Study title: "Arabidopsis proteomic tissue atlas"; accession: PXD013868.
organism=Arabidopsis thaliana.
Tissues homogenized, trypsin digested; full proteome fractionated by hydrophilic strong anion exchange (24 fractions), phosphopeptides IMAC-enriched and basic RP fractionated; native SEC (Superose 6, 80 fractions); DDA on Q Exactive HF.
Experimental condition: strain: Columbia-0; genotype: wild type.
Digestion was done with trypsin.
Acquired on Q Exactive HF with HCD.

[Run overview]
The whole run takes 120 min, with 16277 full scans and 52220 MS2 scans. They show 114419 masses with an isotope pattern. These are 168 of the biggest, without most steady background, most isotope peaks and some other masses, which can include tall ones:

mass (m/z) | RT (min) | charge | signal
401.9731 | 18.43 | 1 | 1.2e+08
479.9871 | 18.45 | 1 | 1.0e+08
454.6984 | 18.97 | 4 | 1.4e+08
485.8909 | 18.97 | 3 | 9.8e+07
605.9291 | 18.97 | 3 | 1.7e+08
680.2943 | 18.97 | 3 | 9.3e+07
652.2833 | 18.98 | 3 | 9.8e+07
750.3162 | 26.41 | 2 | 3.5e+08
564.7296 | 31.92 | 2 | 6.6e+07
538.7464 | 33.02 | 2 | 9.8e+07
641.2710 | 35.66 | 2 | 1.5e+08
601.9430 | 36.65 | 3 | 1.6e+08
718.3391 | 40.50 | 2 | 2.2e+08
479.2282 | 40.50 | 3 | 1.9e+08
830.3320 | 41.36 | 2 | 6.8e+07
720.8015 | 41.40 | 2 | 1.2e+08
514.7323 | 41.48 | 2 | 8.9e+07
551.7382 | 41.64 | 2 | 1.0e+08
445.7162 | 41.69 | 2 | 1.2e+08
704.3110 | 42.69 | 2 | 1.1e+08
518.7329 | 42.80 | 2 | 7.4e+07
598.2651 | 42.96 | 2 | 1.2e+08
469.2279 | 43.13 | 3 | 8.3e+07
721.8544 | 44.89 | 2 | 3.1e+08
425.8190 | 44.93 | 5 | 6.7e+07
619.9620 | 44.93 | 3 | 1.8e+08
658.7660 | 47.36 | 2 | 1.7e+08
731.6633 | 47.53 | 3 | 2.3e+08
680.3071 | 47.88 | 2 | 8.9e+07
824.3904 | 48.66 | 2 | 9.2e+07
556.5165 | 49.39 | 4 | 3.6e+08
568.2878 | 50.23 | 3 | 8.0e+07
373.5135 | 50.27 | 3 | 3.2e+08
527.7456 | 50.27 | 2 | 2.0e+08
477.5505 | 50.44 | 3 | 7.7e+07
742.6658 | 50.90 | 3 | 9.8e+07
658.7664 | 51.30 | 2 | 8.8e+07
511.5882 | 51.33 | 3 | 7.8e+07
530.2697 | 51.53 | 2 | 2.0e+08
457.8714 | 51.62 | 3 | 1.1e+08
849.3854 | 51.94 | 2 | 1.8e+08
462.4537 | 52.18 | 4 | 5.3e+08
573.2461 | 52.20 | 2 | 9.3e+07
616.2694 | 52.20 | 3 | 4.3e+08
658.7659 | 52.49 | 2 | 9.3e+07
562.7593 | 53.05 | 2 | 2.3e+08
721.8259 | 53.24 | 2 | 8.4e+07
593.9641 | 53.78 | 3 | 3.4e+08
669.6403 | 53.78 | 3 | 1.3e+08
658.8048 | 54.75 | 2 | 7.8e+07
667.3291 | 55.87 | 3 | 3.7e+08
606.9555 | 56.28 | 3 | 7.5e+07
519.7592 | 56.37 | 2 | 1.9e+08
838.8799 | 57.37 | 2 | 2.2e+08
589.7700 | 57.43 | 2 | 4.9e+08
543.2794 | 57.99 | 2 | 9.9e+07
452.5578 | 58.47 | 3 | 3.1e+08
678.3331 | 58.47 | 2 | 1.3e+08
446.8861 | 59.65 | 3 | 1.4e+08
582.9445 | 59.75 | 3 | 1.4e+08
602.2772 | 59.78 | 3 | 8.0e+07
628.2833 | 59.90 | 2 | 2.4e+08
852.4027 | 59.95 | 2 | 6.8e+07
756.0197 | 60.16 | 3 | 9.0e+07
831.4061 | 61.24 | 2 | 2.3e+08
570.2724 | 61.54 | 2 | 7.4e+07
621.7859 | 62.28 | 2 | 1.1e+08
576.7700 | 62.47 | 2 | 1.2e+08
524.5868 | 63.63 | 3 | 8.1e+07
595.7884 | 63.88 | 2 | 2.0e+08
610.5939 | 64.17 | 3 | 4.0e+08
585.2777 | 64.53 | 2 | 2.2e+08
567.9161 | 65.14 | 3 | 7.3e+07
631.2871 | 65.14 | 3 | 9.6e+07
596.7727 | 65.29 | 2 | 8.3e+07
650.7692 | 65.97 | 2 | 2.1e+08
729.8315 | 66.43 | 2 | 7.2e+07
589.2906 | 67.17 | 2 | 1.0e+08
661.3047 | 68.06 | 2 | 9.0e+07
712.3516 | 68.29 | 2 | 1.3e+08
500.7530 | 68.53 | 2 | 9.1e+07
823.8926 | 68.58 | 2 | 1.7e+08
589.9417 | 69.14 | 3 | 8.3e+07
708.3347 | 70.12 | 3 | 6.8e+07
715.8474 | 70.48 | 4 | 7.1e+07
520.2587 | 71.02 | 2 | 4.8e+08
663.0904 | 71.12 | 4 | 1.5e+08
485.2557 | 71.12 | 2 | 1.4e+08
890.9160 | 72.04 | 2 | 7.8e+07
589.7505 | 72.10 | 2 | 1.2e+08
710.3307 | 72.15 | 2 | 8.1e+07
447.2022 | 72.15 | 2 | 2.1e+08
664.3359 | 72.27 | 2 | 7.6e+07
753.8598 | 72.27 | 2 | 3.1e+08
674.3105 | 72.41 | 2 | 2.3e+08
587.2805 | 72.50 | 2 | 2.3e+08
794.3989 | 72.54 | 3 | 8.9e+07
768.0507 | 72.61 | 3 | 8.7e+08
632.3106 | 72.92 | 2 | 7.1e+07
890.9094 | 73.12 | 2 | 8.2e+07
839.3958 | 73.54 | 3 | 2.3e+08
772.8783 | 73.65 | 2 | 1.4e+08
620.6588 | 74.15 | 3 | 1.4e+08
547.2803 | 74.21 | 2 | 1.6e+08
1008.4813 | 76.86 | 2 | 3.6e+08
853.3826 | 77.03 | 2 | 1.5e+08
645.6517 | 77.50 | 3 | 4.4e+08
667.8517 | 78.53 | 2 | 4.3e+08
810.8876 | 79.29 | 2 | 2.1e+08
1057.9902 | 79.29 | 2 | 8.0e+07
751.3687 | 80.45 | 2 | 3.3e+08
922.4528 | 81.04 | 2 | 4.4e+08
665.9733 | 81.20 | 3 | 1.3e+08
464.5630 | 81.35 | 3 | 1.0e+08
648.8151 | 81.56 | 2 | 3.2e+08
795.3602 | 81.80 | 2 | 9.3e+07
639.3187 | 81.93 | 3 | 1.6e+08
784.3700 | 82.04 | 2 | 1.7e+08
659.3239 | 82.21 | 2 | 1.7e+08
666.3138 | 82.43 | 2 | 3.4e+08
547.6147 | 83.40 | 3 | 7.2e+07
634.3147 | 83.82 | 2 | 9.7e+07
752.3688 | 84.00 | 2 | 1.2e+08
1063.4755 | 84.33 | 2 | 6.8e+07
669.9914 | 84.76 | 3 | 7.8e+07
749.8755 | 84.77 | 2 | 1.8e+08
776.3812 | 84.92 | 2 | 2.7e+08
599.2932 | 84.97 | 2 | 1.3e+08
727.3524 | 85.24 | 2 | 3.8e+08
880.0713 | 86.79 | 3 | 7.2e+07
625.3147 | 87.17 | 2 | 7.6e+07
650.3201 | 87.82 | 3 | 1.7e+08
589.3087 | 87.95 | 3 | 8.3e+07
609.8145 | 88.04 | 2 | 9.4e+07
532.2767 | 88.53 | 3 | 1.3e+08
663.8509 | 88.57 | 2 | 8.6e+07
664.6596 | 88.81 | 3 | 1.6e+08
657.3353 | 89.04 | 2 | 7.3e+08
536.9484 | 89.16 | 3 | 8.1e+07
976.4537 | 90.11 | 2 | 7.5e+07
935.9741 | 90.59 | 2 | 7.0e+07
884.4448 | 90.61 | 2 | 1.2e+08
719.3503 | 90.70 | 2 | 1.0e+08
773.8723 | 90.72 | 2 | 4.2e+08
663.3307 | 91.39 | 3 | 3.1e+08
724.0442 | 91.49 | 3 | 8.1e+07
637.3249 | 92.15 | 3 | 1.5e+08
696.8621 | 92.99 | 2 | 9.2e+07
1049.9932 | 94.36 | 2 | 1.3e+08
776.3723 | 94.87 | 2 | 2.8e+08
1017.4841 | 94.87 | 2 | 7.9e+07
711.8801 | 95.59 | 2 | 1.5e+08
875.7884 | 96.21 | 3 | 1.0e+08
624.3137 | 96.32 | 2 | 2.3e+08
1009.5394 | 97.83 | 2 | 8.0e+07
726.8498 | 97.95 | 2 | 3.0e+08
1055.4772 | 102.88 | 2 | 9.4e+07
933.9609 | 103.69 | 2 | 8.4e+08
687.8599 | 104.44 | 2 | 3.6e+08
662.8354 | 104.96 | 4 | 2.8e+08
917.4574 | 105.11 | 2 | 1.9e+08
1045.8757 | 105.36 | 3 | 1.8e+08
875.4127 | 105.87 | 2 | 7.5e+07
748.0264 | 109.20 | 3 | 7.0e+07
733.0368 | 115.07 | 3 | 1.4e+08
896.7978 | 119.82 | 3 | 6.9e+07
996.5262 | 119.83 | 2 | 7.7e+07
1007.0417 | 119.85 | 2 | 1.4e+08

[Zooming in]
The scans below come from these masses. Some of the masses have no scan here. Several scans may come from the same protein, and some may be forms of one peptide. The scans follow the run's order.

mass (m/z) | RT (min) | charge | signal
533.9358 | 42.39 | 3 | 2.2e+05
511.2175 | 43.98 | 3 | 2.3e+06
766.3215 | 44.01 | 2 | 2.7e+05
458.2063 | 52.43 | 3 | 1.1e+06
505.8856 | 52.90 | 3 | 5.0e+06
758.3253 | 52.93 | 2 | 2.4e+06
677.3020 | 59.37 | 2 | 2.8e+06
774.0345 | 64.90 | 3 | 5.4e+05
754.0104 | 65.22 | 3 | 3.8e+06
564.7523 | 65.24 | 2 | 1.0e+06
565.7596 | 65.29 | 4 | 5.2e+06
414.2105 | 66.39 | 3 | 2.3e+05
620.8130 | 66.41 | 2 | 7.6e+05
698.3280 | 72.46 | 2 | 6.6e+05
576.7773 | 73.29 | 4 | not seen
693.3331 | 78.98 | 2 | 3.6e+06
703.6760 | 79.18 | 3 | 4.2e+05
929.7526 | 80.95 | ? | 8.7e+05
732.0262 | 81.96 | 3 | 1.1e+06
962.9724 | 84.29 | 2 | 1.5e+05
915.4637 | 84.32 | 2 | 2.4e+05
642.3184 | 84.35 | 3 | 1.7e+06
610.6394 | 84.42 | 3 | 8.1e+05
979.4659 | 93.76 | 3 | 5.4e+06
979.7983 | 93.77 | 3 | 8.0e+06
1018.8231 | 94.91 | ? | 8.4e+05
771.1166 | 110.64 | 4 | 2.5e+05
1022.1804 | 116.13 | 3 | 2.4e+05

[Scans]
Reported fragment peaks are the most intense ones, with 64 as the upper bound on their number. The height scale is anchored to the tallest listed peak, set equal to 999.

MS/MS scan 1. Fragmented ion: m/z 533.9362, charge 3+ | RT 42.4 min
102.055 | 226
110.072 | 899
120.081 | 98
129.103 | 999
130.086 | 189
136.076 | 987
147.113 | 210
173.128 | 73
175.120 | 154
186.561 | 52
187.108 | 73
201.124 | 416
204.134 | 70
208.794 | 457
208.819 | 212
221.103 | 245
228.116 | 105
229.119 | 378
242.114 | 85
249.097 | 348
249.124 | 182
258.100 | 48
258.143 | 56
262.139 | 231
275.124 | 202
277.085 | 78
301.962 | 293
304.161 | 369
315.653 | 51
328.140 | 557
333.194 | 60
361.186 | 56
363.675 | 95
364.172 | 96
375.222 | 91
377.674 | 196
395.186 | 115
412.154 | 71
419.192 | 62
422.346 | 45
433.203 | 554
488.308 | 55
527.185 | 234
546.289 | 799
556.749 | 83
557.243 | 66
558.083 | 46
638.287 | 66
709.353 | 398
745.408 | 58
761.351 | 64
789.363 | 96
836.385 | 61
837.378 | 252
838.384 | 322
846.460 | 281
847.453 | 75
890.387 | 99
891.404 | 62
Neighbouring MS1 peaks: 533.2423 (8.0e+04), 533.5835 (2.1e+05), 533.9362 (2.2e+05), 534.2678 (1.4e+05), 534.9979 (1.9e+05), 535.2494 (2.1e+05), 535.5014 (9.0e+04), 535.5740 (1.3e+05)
Peak labels: y1 +K at 147.113 | y2 +D at 262.139 | y3 +L at 375.222 | y4 +L at 488.308 | y6 +EQ at 745.408 | y7 +T at 846.460 | b2 +HH at 275.124 | b4²⁺ +AH at 242.114 | b6²⁺ +GD at 328.140 | b7²⁺ +V at 377.674 | b10²⁺ +TEQ at 556.749 | y1-H2O at 129.103 | y1-NH3 at 130.086 | b8-H2O at 837.378 | b8-H2O²⁺ at 419.192 | Imm-E at 102.055 | Imm-H at 110.072
Sequence: HHAHGDVTEQLLDK
Posterior probability: 99%

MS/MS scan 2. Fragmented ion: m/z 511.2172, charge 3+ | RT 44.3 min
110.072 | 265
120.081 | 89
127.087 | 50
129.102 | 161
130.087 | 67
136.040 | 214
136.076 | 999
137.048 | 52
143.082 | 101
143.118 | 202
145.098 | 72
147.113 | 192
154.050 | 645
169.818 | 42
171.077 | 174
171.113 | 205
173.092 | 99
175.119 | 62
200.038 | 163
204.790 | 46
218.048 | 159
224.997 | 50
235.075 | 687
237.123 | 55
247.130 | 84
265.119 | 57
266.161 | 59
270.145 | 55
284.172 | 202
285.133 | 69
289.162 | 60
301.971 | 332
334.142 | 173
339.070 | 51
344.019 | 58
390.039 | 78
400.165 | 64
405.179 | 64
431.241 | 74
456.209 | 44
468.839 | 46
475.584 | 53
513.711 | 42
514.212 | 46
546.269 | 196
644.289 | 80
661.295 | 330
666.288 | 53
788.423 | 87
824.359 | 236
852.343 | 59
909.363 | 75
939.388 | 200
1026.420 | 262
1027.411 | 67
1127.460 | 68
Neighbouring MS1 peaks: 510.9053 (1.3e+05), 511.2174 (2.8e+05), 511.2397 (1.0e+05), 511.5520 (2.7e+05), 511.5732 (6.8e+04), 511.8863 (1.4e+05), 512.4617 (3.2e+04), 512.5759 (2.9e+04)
Peak labels: y1 +K at 147.113 | y2 +H at 284.172 | y3 +F at 431.241 | y4 +D at 546.269 | y5 +D at 661.295 | y6 +Y at 824.359 | y7 +D at 939.388 | y8 +S at 1026.420 | y8²⁺ at 513.711 | y9 +T at 1127.460 | b2 +SM[+15.9949] at 235.075 | b3 +V at 334.142 | b4 +A at 405.179 | y1-H2O at 129.102 | y1-NH3 at 130.087 | y2-H2O at 266.161 | b2-CH4SO at 171.077 | b3-CH4SO at 270.145 | b7-CH4SO at 644.289 | int. VA-CO at 143.118 | int. AT-CO at 145.098 | int. VA at 171.113 | int. AT at 173.092 | int. FH at 285.133 | int. DFH at 400.165 | Imm-H at 110.072 | Imm-F at 120.081 | Imm-Y at 136.076 | y8²⁺ iso1 at 514.212
Sequence: SM[+15.9949]VATSDYDDFHK
Posterior probability: 99%

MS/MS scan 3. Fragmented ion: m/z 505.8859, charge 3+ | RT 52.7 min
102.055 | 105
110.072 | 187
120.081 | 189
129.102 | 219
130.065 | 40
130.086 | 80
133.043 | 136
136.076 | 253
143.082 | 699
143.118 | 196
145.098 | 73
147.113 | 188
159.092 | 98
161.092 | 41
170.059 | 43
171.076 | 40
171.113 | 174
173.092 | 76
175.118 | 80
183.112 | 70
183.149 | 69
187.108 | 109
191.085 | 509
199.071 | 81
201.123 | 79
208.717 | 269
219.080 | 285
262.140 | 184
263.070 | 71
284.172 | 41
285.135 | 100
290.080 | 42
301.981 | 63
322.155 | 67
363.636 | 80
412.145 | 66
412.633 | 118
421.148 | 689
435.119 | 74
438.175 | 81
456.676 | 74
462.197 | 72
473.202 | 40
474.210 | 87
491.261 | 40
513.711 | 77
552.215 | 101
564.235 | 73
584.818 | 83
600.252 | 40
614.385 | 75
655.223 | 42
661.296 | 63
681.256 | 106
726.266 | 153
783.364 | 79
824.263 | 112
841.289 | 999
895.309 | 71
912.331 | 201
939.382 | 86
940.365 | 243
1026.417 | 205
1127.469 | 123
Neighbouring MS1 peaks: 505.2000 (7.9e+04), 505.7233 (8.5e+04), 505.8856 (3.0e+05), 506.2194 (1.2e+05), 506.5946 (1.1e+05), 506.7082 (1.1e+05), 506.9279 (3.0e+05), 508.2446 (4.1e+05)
Against scan 2, this peptide measures about 15.99 Da lighter. Recurring here: scan 2's y1, y2, y5, y7, y8, y8²⁺ and y9. Moved by the same mass: that scan's b2 to 219.080.
Peak labels: y1 +K at 147.113 | y2 +H at 284.172 | y5 +DDF at 661.296 | y7 +DY at 939.382 | y8 +S at 1026.417 | y8²⁺ at 513.711 | y9 +T at 1127.469 | y9²⁺ at 564.235 | b2 +SM at 219.080 | y1-H2O at 129.102 | y1-NH3 at 130.086 | a2 at 191.085 | Imm-H at 110.072 | Imm-F at 120.081 | Imm-Y at 136.076
Sequence: SMVATSDYDDFHK
Posterior probability: 99%

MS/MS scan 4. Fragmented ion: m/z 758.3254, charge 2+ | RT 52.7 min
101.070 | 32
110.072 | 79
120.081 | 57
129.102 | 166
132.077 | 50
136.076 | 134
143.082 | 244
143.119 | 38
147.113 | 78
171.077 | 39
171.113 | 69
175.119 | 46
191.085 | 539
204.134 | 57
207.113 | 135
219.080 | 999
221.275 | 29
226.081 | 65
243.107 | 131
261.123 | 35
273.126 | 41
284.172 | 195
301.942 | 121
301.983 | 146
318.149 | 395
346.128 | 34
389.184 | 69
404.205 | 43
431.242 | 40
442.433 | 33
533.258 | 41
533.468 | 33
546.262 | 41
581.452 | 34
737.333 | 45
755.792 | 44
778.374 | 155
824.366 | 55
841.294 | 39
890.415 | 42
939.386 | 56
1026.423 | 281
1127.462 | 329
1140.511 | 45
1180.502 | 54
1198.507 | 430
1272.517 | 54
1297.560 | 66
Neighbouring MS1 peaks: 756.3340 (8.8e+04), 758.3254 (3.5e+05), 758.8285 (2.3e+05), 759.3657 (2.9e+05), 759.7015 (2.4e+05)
The same neutral mass as scan 3, in a different charge state and at about the same time. Recurring here: scan 3's b2, y1, y2, y7, y8 and y9.
Peak labels: y1 +K at 147.113 | y2 +H at 284.172 | y3 +F at 431.242 | y4 +D at 546.262 | y6 +YD at 824.366 | y7 +D at 939.386 | y8 +S at 1026.423 | y9 +T at 1127.462 | y10 +A at 1198.507 | y11 +V at 1297.560 | b2 +SM at 219.080 | b3 +V at 318.149 | b4 +A at 389.184 | y1-H2O at 129.102 | y10-H2O at 1180.502 | a2 at 191.085 | int. VA-CO at 143.119 | int. VA at 171.113 | Imm-H at 110.072 | Imm-F at 120.081 | Imm-Y at 136.076
Sequence: SMVATSDYDDFHK
Posterior probability: 99%

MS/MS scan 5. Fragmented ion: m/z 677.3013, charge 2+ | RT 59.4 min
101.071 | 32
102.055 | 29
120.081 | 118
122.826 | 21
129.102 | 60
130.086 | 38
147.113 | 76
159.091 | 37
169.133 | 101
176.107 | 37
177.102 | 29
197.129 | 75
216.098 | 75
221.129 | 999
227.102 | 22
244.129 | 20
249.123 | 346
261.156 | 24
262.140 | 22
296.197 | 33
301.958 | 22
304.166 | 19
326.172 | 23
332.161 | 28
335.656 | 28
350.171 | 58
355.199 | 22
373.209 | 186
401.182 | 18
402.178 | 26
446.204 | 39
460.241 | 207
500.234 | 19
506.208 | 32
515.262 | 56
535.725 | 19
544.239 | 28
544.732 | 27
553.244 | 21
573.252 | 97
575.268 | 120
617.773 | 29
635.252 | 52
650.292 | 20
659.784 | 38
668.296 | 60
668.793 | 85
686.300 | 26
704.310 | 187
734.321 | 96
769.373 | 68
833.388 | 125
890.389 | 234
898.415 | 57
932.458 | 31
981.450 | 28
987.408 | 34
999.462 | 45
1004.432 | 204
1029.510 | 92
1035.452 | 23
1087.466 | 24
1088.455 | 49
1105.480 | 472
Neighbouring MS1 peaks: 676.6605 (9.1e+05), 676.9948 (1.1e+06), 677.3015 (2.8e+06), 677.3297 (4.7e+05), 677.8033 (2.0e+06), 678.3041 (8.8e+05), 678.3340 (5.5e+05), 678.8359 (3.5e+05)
Peak labels: y1 +K at 147.113 | y3 +PE at 373.209 | y4 +S at 460.241 | y5 +D at 575.268 | y6 +E at 704.310 | y7 +W at 890.389 | y8 +N at 1004.432 | y9 +T at 1105.480 | y9²⁺ at 553.244 | b2 +TF at 249.123 | b3 +T at 350.171 | b5 +NW at 650.292 | y1-H2O at 129.102 | y1-NH3 at 130.086 | y3-H2O at 355.199 | y6-H2O at 686.300 | y8-NH3 at 987.408 | y9-H2O at 1087.466 | y9-NH3 at 1088.455 | y9-H2O²⁺ at 544.239 | y9-NH3²⁺ at 544.732 | y10-H2O²⁺ at 617.773 | b3-H2O at 332.161 | b4-H2O at 446.204 | a2 at 221.129 | parent-H2O²⁺ at 668.296 | parent-NH3²⁺ at 668.793 | int. TN at 216.098 | int. PE at 227.102 | int. TNW at 402.178 | Imm-E at 102.055 | Imm-F at 120.081 | Imm-W at 159.091
Sequence: TFTNWEDSPEK
Posterior probability: 99%

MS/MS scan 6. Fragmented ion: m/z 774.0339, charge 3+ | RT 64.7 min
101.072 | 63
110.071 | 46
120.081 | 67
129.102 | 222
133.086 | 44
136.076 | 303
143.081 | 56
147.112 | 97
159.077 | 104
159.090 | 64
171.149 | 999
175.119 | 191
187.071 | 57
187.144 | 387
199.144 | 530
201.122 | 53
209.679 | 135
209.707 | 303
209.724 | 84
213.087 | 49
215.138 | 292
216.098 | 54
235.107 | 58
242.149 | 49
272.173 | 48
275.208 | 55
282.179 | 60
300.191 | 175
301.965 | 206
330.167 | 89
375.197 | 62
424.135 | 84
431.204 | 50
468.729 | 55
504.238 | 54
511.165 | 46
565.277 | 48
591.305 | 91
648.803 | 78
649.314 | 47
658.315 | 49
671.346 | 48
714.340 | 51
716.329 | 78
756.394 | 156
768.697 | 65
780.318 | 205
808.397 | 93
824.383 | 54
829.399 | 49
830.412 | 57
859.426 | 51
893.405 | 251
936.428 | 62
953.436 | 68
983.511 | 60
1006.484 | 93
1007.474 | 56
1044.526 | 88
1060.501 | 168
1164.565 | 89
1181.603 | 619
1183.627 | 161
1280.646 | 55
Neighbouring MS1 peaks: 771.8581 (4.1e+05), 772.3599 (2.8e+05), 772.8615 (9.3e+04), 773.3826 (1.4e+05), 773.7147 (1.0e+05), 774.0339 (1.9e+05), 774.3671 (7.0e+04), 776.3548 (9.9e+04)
Peak labels: y1 +R at 175.119 | y3 +AE at 375.197 | y4 +E at 504.238 | y6 +M[+15.9949]E at 780.318 | y7 +L at 893.405 | y8 +L at 1006.484 | y10 +GT at 1164.565 | b2 +DA at 187.071 | b6 at 671.346 | b7 +H at 808.397 | b8²⁺ +Q at 468.729 | b13²⁺ at 714.340 | y7-CH4SO at 829.399 | b12-H2O²⁺ at 648.803 | a2 at 159.077 | Imm-Q at 101.072 | Imm-H at 110.071 | Imm-Y at 136.076
Sequence: DADKLQHQGYGTLLM[+15.9949]EEAER
Posterior probability: 99%

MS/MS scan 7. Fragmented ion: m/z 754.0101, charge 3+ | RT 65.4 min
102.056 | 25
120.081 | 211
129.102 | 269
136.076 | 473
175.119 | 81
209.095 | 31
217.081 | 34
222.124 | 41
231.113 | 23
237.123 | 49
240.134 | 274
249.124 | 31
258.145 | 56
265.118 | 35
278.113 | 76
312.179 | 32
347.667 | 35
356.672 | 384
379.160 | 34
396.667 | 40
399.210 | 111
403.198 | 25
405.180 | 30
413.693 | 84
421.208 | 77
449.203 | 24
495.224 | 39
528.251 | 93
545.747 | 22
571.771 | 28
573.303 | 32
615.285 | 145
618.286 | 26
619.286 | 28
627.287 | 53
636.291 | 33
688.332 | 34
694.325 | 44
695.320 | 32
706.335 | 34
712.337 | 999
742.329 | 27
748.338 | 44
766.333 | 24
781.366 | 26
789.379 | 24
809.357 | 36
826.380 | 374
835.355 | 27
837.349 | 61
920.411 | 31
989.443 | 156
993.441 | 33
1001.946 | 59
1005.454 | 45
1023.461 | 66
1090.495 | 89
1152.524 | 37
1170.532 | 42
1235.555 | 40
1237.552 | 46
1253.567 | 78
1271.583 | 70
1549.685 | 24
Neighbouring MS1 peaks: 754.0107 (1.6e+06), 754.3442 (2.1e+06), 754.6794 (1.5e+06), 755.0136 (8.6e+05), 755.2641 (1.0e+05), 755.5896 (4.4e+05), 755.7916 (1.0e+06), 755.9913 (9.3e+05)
Peak labels: y1 +R at 175.119 | y2 +H at 312.179 | y3 +S at 399.210 | y4 +E at 528.251 | y5 +S at 615.285 | y6 +P at 712.337 | y6²⁺ at 356.672 | y7 +N at 826.380 | y7²⁺ at 413.693 | y8 +Y at 989.443 | y8²⁺ at 495.224 | y9 +T at 1090.495 | y9²⁺ at 545.747 | y10 +F at 1237.552 | y10²⁺ at 619.286 | y14²⁺ at 835.355 | y16²⁺ +GL at 920.411 | y17²⁺ +Y at 1001.946 | b2 +EK at 258.145 | b3 +Y at 421.208 | b6 +GLD at 706.335 | b9 +TSE at 1023.461 | b10 +F at 1170.532 | b11 +T at 1271.583 | b11²⁺ at 636.291 | y6-H2O at 694.325 | y6-H2O²⁺ at 347.667 | y7-NH3 at 809.357 | y7-NH3²⁺ at 405.180 | b2-H2O at 240.134 | b3-H2O at 403.198 | b5-H2O at 573.303 | b6-H2O at 688.332 | b7-H2O at 789.379 | b9-H2O at 1005.454 | b10-H2O at 1152.524 | b11-H2O at 1253.567 | b11-H2O²⁺ at 627.287 | b13-NH3²⁺ at 766.333 | a1 at 102.056 | parent-NH3³⁺ at 748.338 | int. DT at 217.081 | int. FT-H2O at 231.113 | int. TY-CO at 237.123 | int. FT at 249.124 | int. TY at 265.118 | int. YN at 278.113 | int. TYN at 379.160 | int. YGLD at 449.203 | Imm-F at 120.081 | Imm-Y at 136.076
Sequence: EKYGLDTSEFTYNPSESHR
Posterior probability: 99%

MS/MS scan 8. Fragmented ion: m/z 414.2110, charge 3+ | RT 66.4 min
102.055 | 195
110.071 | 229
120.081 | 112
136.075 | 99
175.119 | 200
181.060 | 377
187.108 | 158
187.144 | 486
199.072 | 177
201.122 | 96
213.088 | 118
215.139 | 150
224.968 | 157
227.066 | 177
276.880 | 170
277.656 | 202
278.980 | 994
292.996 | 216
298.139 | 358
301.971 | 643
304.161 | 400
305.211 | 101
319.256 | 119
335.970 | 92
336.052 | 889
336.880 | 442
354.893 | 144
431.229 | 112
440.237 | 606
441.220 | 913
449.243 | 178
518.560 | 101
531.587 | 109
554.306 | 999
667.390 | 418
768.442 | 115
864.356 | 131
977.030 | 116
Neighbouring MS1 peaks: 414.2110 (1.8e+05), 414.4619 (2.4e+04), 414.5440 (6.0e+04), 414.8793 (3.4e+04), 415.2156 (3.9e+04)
Peak labels: y1 +R at 175.119 | y2 +E at 304.161 | y3 +H at 441.220 | y4 +L at 554.306 | y4²⁺ at 277.656 | y5 +L at 667.390 | y6 +T at 768.442 | y7²⁺ +E at 449.243 | y7-H2O²⁺ at 440.237 | b2-H2O at 227.066 | a1 at 102.055 | int. TL-CO at 187.144 | int. TL at 215.139 | Imm-H at 110.071
Sequence: EDVETLLHER
Posterior probability: 99%

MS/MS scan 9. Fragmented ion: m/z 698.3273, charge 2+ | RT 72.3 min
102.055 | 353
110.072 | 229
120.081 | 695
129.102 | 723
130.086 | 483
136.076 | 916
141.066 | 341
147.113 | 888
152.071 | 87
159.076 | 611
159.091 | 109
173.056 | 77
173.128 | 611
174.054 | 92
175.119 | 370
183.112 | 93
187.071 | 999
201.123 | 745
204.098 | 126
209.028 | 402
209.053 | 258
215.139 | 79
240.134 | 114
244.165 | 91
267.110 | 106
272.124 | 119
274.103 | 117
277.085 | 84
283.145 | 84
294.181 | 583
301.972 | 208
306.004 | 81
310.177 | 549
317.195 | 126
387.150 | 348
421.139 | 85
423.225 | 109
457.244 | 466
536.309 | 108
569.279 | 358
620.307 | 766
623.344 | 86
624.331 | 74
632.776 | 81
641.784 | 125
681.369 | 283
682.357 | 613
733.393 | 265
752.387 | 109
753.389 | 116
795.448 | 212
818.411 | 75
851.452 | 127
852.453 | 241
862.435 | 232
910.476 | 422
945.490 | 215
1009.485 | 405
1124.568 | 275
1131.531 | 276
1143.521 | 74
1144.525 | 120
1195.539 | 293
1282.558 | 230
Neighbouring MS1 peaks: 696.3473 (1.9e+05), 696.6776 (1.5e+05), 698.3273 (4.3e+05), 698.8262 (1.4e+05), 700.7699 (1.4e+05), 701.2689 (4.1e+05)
Peak labels: y1 +K at 147.113 | y2 +Y at 310.177 | y3 +F at 457.244 | y4 +Y at 620.307 | y5 +I at 733.393 | y6 +E at 862.435 | y9 +GEM[+15.9949] at 1195.539 | y10 +S at 1282.558 | y10²⁺ at 641.784 | b2 +LS at 201.123 | y1-H2O at 129.102 | y1-NH3 at 130.086 | y9-CH4SO at 1131.531 | y10-H2O²⁺ at 632.776 | b2-H2O at 183.112 | b3-H2O at 240.134 | a2 at 173.128 | int. GE-CO at 159.076 | int. GE at 187.071 | int. SGE at 274.103 | int. EM[+15.9949] at 277.085 | int. SGEM[+15.9949] at 421.139 | Imm-E at 102.055 | Imm-F at 120.081 | Imm-Y at 136.076
Sequence: LSGEM[+15.9949]EIYFYK
Posterior probability: 99%
Another precursor seems to contribute: DGVDVDLLHDAAR (2+, m/z 698.35): b2 at 173.056 | y1 at 175.119 | b3 at 272.124 | y3 at 317.195 | b4 at 387.150 | y5 at 569.279 | y7 at 795.448 | y8 at 910.476 | y10 at 1124.568

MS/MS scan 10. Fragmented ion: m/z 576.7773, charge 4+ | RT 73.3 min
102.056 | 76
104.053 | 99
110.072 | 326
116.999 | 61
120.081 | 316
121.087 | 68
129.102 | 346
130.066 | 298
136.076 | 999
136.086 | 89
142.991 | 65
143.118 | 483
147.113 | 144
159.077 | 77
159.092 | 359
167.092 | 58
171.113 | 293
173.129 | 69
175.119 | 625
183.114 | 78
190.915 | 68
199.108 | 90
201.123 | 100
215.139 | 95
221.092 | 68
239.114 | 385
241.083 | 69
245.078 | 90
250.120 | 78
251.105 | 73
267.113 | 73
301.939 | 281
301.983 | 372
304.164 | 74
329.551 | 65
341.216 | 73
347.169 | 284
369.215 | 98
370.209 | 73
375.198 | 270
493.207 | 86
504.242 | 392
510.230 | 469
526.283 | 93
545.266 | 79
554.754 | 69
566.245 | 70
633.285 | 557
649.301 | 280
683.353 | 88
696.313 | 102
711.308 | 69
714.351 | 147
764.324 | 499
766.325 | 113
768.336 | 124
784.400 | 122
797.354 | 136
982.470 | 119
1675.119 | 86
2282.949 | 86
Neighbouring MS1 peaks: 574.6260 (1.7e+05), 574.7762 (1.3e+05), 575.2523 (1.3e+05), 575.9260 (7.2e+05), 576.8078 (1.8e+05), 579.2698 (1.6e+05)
Against scan 6, this peptide measures about 16.00 Da lighter. Recurring here: that scan's b13²⁺, y1, y3 and y4. Shifted by that mass: scan 6's y6 to 764.324.
Peak labels: y1 +R at 175.119 | y2 +E at 304.164 | y3 +A at 375.198 | y4 +E at 504.242 | y5 +E at 633.285 | y6 +M at 764.324 | y14³⁺ at 545.266 | b13²⁺ at 714.351 | b12-NH3²⁺ at 649.301 | a2 at 159.077 | Imm-E at 102.056 | Imm-M at 104.053 | Imm-H at 110.072 | Imm-Y at 136.076
Sequence: DADKLQHQGYGTLLMEEAER
Posterior probability: 90%

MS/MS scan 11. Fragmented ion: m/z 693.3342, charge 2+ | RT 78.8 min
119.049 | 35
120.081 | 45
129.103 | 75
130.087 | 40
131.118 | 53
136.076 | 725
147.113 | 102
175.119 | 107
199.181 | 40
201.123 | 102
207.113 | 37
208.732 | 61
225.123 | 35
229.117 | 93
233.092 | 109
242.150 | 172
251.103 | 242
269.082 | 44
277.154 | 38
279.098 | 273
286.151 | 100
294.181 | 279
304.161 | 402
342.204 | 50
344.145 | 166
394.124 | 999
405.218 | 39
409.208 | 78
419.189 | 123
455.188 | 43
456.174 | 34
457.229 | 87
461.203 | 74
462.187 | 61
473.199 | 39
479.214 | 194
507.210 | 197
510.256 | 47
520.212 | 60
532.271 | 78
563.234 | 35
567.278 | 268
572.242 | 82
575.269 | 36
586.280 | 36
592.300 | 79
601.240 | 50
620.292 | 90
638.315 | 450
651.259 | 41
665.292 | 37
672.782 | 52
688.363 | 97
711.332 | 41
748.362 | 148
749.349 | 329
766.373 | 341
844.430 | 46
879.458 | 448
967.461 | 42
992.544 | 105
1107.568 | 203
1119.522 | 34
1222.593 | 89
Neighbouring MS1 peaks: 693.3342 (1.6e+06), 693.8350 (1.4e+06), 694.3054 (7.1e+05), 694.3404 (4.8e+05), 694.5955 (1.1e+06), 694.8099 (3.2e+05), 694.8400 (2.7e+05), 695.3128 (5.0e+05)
Peak labels: y1 +K at 147.113 | y2 +F at 294.181 | y3 +D at 409.208 | y4 +T at 510.256 | y5 +G at 567.278 | y6 +A at 638.315 | y7 +Q at 766.373 | y8 +L at 879.458 | y9 +L at 992.544 | y10 +D at 1107.568 | y11 +D at 1222.593 | b2 +YD at 279.098 | b3 +D at 394.124 | b4 +L at 507.210 | b5 +L at 620.292 | y1-H2O at 129.103 | y1-NH3 at 130.087 | y2-NH3 at 277.154 | y7-NH3 at 749.349 | a2 at 251.103 | a4 at 479.214 | a5 at 592.300 | int. DL-CO at 201.123 | int. DL at 229.117 | int. LQ at 242.150 | int. DLL at 342.204 | int. DDL at 344.145 | int. DDLL at 457.229 | Imm-F at 120.081 | Imm-Y at 136.076
Sequence: YDDLLQAGTDFK
Posterior probability: 99%

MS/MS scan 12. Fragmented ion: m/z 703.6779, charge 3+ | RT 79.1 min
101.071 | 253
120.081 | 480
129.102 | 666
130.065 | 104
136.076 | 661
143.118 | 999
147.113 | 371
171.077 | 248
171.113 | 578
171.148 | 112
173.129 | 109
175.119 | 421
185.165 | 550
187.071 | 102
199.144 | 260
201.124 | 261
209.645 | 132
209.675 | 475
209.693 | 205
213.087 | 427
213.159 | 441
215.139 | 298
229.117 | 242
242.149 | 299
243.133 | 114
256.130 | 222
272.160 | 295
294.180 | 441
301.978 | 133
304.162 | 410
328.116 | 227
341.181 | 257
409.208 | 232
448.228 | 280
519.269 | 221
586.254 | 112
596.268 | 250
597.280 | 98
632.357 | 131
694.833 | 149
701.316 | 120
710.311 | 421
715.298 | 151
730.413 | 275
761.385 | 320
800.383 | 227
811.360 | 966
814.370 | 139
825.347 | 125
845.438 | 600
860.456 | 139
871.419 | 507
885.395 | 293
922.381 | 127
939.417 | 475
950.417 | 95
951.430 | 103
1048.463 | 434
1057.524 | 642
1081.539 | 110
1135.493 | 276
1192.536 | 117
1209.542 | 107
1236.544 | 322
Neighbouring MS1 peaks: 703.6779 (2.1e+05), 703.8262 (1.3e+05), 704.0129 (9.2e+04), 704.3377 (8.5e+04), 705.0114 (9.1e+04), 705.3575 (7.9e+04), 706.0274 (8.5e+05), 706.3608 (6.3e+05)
Peak labels: y1 +R at 175.119 | y2 +E at 304.162 | y4 +YE at 596.268 | y5 +N at 710.311 | y6 +T at 811.360 | y7 +Q at 939.417 | b6 at 730.413 | b7 +D at 845.438 | b9 +PD at 1057.524 | int. DPD at 328.116 | Imm-Q at 101.071 | Imm-Y at 136.076
Sequence: KLEM[+15.9949]LVDPDLQTNYEER
Posterior probability: 99%

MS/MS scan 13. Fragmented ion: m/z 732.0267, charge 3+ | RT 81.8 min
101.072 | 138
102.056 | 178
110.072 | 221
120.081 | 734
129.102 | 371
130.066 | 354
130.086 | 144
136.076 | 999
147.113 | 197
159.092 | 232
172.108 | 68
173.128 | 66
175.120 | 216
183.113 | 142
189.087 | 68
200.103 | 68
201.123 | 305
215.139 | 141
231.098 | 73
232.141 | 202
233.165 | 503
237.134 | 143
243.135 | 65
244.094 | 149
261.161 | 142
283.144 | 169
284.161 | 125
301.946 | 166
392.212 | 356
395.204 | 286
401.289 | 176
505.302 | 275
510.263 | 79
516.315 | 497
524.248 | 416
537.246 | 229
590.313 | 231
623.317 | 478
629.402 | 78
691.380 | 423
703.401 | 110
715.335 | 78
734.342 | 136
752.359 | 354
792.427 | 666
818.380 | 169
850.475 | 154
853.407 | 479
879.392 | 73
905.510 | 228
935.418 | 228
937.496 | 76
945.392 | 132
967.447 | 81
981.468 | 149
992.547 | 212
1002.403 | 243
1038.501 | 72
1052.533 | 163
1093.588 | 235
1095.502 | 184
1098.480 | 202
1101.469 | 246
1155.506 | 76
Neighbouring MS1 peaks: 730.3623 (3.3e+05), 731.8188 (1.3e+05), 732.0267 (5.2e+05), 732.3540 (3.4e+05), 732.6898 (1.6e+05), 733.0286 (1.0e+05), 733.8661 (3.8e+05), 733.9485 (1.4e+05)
Peak labels: y1 +K at 147.113 | y4 +GTS at 392.212 | y5 +I at 505.302 | y6 +W at 691.380 | y7 +T at 792.427 | y8 +L at 905.510 | y9 +S at 992.547 | y10 +T at 1093.588 | y17²⁺ at 967.447 | b2 +FI at 261.161 | b7 at 945.392 | b8 +G at 1002.403 | b9 +V at 1101.469 | y1-H2O at 129.102 | y1-NH3 at 130.086 | y3-H2O²⁺ at 159.092 | a2 at 233.165 | Imm-E at 102.056 | Imm-H at 110.072 | Imm-F at 120.081
Sequence: FIC[+57.0215]EHEEGVTSLTWIGTSK
Posterior probability: 90%

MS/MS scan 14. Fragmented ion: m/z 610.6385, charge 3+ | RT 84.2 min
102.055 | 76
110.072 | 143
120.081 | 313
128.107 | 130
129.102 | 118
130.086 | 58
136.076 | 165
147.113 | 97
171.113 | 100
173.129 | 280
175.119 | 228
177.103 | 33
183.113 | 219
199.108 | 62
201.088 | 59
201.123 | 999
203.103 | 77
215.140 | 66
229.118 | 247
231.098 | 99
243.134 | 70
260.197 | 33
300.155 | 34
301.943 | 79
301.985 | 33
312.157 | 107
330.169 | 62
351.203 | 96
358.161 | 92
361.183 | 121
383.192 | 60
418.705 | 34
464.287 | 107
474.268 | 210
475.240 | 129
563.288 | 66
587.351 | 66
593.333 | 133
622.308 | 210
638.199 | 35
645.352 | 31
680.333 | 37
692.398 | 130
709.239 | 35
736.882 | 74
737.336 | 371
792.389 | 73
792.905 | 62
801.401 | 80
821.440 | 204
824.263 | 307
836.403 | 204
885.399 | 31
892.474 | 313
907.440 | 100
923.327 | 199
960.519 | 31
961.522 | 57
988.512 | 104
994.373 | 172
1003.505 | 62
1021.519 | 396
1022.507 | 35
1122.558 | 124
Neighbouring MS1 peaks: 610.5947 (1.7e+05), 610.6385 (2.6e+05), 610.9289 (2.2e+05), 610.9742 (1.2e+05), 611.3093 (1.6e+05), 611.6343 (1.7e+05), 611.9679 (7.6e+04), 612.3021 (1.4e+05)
Peak labels: y1 +R at 175.119 | y3 +GE at 361.183 | y4 +I at 474.268 | y5 +I at 587.351 | y9 at 988.512 | y10²⁺ +H at 563.288 | y12²⁺ +FS at 680.333 | y13²⁺ +L at 736.882 | y14²⁺ +E at 801.401 | b2 +DI at 229.118 | b3 +E at 358.161 | y14-H2O²⁺ at 792.389 | a2 at 201.123 | a3 at 330.169 | int. IGE at 300.155 | Imm-E at 102.055 | Imm-H at 110.072 | Imm-F at 120.081
Sequence: DIELFSHGDQTIIGER
Posterior probability: 99%

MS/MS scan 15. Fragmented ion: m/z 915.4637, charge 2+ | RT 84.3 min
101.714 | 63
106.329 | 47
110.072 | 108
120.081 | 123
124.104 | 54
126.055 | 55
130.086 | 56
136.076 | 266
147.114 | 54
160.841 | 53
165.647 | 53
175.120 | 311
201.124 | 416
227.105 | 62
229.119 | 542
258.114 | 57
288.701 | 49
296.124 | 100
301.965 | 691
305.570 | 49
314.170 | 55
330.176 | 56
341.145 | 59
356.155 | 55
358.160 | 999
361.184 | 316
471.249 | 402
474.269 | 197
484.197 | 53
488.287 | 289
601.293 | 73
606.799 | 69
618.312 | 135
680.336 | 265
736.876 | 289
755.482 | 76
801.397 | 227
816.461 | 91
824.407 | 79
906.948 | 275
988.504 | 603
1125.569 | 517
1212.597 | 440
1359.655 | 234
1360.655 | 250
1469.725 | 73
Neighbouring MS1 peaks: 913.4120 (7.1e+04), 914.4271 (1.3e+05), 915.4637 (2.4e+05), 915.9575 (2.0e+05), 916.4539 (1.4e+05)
Same neutral mass as scan 14, in a different charge state and at about the same time. Recurring here: scan 14's b3, y1, y3, y4, y9, y12²⁺, y13²⁺ and y14²⁺.
Peak labels: y1 +R at 175.120 | y3 +GE at 361.184 | y4 +I at 474.269 | y7 +QTI at 816.461 | y9 +GD at 988.504 | y10 +H at 1125.569 | y11 +S at 1212.597 | y11²⁺ at 606.799 | y12 +F at 1359.655 | y12²⁺ at 680.336 | y13²⁺ +L at 736.876 | y14²⁺ +E at 801.397 | b2 +DI at 229.119 | b3 +E at 358.160 | b4 +L at 471.249 | b5 +F at 618.312 | b13 at 1469.725 | b7-H2O at 824.407 | a2 at 201.124 | parent-NH3²⁺ at 906.948 | Imm-H at 110.072 | Imm-F at 120.081 | y12 iso1 at 1360.655
Sequence: DIELFSHGDQTIIGER
Posterior probability: 90%

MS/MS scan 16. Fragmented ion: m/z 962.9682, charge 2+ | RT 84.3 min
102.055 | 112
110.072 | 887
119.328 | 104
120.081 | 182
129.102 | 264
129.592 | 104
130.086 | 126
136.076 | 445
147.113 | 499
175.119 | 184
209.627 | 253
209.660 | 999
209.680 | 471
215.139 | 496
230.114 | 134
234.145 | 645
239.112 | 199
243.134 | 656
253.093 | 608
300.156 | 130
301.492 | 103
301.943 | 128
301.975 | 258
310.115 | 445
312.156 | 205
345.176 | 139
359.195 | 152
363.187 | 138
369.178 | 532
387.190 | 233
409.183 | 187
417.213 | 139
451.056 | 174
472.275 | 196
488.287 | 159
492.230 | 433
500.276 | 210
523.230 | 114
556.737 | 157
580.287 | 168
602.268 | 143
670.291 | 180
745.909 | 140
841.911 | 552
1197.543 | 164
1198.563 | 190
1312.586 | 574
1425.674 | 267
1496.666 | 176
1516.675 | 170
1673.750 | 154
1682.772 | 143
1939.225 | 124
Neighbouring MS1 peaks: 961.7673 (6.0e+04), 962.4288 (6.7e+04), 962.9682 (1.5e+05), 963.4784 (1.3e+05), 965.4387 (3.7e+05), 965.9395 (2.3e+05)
Peak labels: y1 +K at 147.113 | y2 +S at 234.145 | y3 +E at 363.187 | y4 +E at 492.230 | y11 at 1312.586 | y12 +L at 1425.674 | y15²⁺ +GSL at 841.911 | b2 +IE at 243.134 | b3 +G at 300.156 | b4 +S at 387.190 | b5 +L at 500.276 | y1-H2O at 129.102 | y1-NH3 at 130.086 | y3-H2O at 345.176 | b4-H2O at 369.178 | a2 at 215.139 | a4 at 359.195 | a5 at 472.275 | Imm-E at 102.055 | Imm-F at 120.081
Sequence: IEGSLLDDTDKFVEESK
Posterior probability: 90%

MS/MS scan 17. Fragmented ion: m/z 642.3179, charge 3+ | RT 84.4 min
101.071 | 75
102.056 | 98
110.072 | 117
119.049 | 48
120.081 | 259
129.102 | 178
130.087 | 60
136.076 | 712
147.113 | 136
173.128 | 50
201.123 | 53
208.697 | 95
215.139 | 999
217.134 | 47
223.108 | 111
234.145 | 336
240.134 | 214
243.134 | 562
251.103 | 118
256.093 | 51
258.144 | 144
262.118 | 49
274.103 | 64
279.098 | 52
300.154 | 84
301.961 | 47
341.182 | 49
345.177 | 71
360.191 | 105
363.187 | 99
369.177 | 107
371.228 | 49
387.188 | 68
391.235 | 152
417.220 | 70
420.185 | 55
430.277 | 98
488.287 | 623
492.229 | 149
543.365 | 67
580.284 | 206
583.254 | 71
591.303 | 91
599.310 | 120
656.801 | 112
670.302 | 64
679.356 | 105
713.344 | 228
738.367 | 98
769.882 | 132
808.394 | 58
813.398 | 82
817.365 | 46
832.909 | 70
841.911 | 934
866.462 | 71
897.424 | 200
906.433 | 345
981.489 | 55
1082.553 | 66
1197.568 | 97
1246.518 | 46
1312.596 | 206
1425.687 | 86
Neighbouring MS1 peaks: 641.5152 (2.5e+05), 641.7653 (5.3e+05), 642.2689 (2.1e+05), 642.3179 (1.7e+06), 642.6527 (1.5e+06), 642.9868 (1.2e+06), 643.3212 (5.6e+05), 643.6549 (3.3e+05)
Same neutral mass as scan 16, at another charge and at about the same time. Recurring here: scan 16's b4, y1, y2, y3, y4, y11, y12 and y15²⁺.
Peak labels: y1 +K at 147.113 | y2 +S at 234.145 | y3 +E at 363.187 | y4 +E at 492.229 | y5 +V at 591.303 | y6 +F at 738.367 | y7 +K at 866.462 | y8 +D at 981.489 | y10 +DT at 1197.568 | y11 +D at 1312.596 | y11²⁺ at 656.801 | y12 +L at 1425.687 | y12²⁺ at 713.344 | y13²⁺ +L at 769.882 | y14²⁺ +S at 813.398 | y15²⁺ +G at 841.911 | y16²⁺ +E at 906.433 | b2 +IE at 243.134 | b3 +G at 300.154 | b4 +S at 387.188 | y1-H2O at 129.102 | y1-NH3 at 130.087 | y3-H2O at 345.177 | y15-H2O²⁺ at 832.909 | y16-H2O²⁺ at 897.424 | b4-H2O at 369.177 | a2 at 215.139 | int. SL-CO at 173.128 | int. SL at 201.123 | int. GSL-H2O at 240.134 | int. EGS-H2O at 256.093 | int. GSL at 258.144 | int. EGS at 274.103 | int. GSLL at 371.228 | Imm-E at 102.056 | Imm-F at 120.081
Sequence: IEGSLLDDTDKFVEESK
Posterior probability: 99%
Another precursor seems to contribute: DHGVNFFDNAEVYANGR (3+, m/z 642.29): y4 at 417.220 | y5 at 580.284 | y6 at 679.356 | y7 at 808.394 | b7 at 817.365 | b11 at 1246.518

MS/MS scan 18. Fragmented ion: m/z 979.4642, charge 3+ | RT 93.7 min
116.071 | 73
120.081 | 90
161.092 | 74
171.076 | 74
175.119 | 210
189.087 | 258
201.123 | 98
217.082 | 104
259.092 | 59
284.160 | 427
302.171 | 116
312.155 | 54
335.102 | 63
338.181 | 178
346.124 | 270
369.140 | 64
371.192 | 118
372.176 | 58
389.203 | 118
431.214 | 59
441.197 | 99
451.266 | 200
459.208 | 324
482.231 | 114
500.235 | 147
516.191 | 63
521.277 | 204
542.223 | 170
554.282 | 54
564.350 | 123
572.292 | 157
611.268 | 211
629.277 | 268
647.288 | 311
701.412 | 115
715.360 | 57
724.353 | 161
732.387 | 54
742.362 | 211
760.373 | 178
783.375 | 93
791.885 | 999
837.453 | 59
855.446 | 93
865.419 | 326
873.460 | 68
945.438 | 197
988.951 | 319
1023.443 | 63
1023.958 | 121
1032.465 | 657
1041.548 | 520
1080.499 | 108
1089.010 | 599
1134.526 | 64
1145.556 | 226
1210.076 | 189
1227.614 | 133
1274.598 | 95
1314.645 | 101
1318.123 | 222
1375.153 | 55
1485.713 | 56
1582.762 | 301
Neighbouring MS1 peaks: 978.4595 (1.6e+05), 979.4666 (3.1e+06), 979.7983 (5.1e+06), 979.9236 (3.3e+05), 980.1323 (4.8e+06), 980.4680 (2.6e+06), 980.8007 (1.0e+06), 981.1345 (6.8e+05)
Peak labels: y1 +R at 175.119 | y2 +Y at 338.181 | y3 +L at 451.266 | y4 +L at 564.350 | y5 +H at 701.412 | y8 +PNE at 1041.548 | y8²⁺ at 521.277 | y10 +GE at 1227.614 | y11 +S at 1314.645 | y13 +GN at 1485.713 | y14 +P at 1582.762 | y14²⁺ at 791.885 | y15²⁺ +F at 865.419 | y16²⁺ +C[+57.0215] at 945.438 | y17²⁺ +S at 988.951 | y18²⁺ +S at 1032.465 | y19²⁺ +L at 1089.010 | y20²⁺ +I at 1145.556 | y21²⁺ +E at 1210.076 | y22²⁺ +E at 1274.598 | b2 +ST at 189.087 | b3 +I at 302.171 | b4 +S at 389.203 | b6 +EE at 647.288 | b7 +I at 760.373 | b8 +L at 873.460 | y14-NH3²⁺ at 783.375 | y18-NH3²⁺ at 1023.958 | y19-NH3²⁺ at 1080.499 | b2-H2O at 171.076 | b3-H2O at 284.160 | b4-H2O at 371.192 | b5-H2O at 500.235 | b6-H2O at 629.277 | b7-H2O at 742.362 | b8-H2O at 855.446 | a2 at 161.092 | int. IS at 201.123 | int. SE at 217.082 | int. EE at 259.092 | int. SSC[+57.0215] at 335.102 | int. SEE at 346.124 | int. EEI at 372.176 | int. TISE at 431.214 | int. ISEE at 459.208 | int. PGNSGE at 542.223 | Imm-F at 120.081
Sequence: STISEEILSSC[+57.0215]FPGNSGEPNEHLLYR
Posterior probability: 99%

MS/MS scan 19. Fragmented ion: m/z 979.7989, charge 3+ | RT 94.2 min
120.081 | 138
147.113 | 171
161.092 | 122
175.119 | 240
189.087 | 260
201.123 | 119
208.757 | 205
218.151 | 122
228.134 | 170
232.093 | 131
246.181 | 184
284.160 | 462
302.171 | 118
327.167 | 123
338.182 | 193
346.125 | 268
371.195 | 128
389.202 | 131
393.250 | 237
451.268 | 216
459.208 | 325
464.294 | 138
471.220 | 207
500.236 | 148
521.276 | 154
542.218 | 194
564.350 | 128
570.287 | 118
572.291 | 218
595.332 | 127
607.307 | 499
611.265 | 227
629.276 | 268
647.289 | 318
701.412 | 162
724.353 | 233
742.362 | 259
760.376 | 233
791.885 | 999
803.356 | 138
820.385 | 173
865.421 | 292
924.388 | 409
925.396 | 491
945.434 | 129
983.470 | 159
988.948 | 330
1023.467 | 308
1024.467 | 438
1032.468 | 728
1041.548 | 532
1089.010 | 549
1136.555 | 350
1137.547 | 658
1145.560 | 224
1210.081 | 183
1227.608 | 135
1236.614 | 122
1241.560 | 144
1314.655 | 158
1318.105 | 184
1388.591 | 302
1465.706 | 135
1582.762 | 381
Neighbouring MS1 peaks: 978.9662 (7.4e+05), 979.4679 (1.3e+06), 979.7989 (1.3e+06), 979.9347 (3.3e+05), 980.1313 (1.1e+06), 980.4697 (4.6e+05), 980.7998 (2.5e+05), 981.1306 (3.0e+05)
Peak labels: y1 +R at 175.119 | y2 +Y at 338.182 | y3 +L at 451.268 | y4 +L at 564.350 | y5 +H at 701.412 | y8 +PNE at 1041.548 | y8²⁺ at 521.276 | y10 +GE at 1227.608 | y11 +S at 1314.655 | y14 +PGN at 1582.762 | y14²⁺ at 791.885 | y15²⁺ +F at 865.421 | y16²⁺ +C[+57.0215] at 945.434 | y17²⁺ +S at 988.948 | y18²⁺ +S at 1032.468 | y19²⁺ +L at 1089.010 | y20²⁺ +I at 1145.560 | y21²⁺ +E at 1210.081 | y23²⁺ +SE at 1318.105 | b2 +ST at 189.087 | b3 +I at 302.171 | b4 +S at 389.202 | b6 +EE at 647.289 | b7 +I at 760.376 | y18-H2O²⁺ at 1023.467 | y20-H2O²⁺ at 1136.555 | b3-H2O at 284.160 | b4-H2O at 371.195 | b5-H2O at 500.236 | b6-H2O at 629.276 | b7-H2O at 742.362 | a2 at 161.092 | int. IS at 201.123 | int. SEE at 346.125 | int. ISEE at 459.208 | int. PGNSGE at 542.218 | Imm-F at 120.081
Sequence: STISEEILSSC[+57.0215]FPGNSGEPNEHLLYR at M+1
Posterior probability: 99%

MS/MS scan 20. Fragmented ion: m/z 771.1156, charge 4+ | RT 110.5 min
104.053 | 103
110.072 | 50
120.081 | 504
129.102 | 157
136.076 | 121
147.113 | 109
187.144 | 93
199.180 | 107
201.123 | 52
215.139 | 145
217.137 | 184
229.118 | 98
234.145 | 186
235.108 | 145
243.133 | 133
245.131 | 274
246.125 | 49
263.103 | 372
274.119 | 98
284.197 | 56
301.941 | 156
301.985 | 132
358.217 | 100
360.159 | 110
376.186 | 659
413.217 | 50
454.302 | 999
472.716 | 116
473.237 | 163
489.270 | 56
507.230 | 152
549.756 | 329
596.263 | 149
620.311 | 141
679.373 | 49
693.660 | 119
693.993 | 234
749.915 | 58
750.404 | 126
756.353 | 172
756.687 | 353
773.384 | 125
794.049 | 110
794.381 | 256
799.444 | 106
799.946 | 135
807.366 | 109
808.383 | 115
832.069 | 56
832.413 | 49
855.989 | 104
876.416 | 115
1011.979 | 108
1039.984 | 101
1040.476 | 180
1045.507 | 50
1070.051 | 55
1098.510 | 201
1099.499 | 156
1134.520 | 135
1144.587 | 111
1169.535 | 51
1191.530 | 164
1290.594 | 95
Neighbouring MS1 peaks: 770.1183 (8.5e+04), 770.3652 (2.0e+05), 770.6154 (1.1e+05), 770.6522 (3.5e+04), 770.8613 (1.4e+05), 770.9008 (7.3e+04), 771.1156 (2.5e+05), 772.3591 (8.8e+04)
Peak labels: no ion series assigned
Sequence: no confident match

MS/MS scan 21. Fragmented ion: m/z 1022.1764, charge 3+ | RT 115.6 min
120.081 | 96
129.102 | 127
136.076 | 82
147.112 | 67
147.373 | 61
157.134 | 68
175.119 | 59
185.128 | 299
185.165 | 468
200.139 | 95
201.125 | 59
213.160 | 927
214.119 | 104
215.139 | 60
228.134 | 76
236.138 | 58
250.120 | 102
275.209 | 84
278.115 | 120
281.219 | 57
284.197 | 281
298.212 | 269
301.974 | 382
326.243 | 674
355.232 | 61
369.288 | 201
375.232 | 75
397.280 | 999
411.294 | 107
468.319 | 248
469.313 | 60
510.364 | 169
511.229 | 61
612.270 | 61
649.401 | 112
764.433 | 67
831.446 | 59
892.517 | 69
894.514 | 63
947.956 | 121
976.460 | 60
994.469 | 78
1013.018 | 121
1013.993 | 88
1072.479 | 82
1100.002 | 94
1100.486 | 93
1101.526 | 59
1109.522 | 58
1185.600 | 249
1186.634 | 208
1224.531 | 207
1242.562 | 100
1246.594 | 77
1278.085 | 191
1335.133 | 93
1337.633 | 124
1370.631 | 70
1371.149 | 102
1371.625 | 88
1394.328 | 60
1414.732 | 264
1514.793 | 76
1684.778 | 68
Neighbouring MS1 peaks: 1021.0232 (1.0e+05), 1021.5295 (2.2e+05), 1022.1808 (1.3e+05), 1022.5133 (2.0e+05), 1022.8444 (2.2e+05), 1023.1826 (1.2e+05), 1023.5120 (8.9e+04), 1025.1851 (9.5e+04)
Peak labels: y1 +K at 147.112 | y2 +K at 275.209 | y5 +NFL at 649.401 | y6 +D at 764.433 | y8 +DD at 994.469 | y9 +D at 1109.522 | y10 +D at 1224.531 | y11 +L at 1337.633 | y14 +TM[+15.9949]V at 1684.778 | y16²⁺ +PI at 947.956 | y19²⁺ +GSC[+57.0215] at 1100.002 | y22²⁺ +DGL at 1242.562 | y23²⁺ +A at 1278.085 | b2 +IV at 213.160 | b3 +L at 326.243 | b4 +A at 397.280 | b5 +I at 510.364 | y1-H2O at 129.102 | y8-H2O at 976.460 | a2 at 185.165 | a4 at 369.288 | int. LA-CO at 157.134 | int. LA at 185.128 | int. IT at 215.139 | int. GLG at 228.134 | int. VLA at 284.197 | int. LAI at 298.212 | Imm-F at 120.081
Sequence: IVLAIADGLGSC[+57.0215]PITM[+15.9949]VLDDDDDNFLKK
Posterior probability: 99%

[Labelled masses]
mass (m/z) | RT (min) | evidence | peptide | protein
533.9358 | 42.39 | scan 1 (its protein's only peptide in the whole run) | HHAHGDVTEQLLDK | MTP1 (rests on one peptide)
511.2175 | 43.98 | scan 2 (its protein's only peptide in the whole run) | SM[+15.9949]VATSDYDDFHK | KO (rests on one peptide)
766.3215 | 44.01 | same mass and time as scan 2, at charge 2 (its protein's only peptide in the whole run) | SM[+15.9949]VATSDYDDFHK | KO (rests on one peptide)
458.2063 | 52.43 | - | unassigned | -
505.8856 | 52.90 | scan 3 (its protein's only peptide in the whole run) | SMVATSDYDDFHK | KO (rests on one peptide)
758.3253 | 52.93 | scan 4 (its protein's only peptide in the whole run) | SMVATSDYDDFHK | KO (rests on one peptide)
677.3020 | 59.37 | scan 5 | TFTNWEDSPEK | hypothetical protein (A0A178UH81)
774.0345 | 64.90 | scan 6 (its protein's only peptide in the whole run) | DADKLQHQGYGTLLM[+15.9949]EEAER | HAG3 (rests on one peptide)
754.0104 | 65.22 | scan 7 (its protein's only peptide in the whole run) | EKYGLDTSEFTYNPSESHR | TOM2A (rests on one peptide)
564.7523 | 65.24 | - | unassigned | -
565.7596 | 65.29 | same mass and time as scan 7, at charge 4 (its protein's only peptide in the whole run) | EKYGLDTSEFTYNPSESHR | TOM2A (rests on one peptide)
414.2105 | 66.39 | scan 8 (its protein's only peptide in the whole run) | EDVETLLHER | KIN14M (rests on one peptide)
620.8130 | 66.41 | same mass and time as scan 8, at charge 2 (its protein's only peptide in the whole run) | EDVETLLHER | KIN14M (rests on one peptide)
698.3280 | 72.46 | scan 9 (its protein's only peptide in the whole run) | LSGEM[+15.9949]EIYFYK | KTI6 (rests on one peptide)
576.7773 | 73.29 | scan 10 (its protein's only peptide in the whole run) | DADKLQHQGYGTLLMEEAER | HAG3 (rests on one peptide)
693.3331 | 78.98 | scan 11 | YDDLLQAGTDFK | ABCC5
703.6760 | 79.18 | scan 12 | KLEM[+15.9949]LVDPDLQTNYEER | Leucine-rich repeat and WD repeat-containing protein 1 (A0A7G2E253)
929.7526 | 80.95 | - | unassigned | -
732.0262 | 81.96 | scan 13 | FIC[+57.0215]EHEEGVTSLTWIGTSK | Leucine-rich repeat and WD repeat-containing protein 1 (A0A7G2E253)
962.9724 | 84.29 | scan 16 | IEGSLLDDTDKFVEESK | At2g04865
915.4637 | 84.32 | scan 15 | DIELFSHGDQTIIGER | ABCC5
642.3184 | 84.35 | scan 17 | IEGSLLDDTDKFVEESK | At2g04865
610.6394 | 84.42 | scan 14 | DIELFSHGDQTIIGER | ABCC5
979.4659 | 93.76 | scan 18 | STISEEILSSC[+57.0215]FPGNSGEPNEHLLYR | hypothetical protein (A0A178UH81)
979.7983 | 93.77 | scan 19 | STISEEILSSC[+57.0215]FPGNSGEPNEHLLYR at M+1 | hypothetical protein (A0A178UH81)
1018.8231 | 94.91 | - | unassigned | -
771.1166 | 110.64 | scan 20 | unassigned | -
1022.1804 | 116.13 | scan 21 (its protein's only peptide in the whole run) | IVLAIADGLGSC[+57.0215]PITM[+15.9949]VLDDDDDNFLKK | hypothetical protein (A0A178VQV6) (rests on one peptide)

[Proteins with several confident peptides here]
- Scans 5, 18 and 19: 2 peptides of hypothetical protein (At5g39590, A0A178UH81). These scans cover residues 297-322 and 515-525 of its 542 residues.
- Scans 11, 14 and 15: 2 peptides of ABC transporter C family member 5 (ABCC5, Q7GB25). These scans cover residues 728-743 and 829-840 of its 1514 residues.
- Scans 12 and 13: 2 peptides of Leucine-rich repeat and WD repeat-containing protein 1 (AT9943_LOCUS5251, A0A7G2E253). These scans cover residues 530-546 and 906-924 of its 990 residues.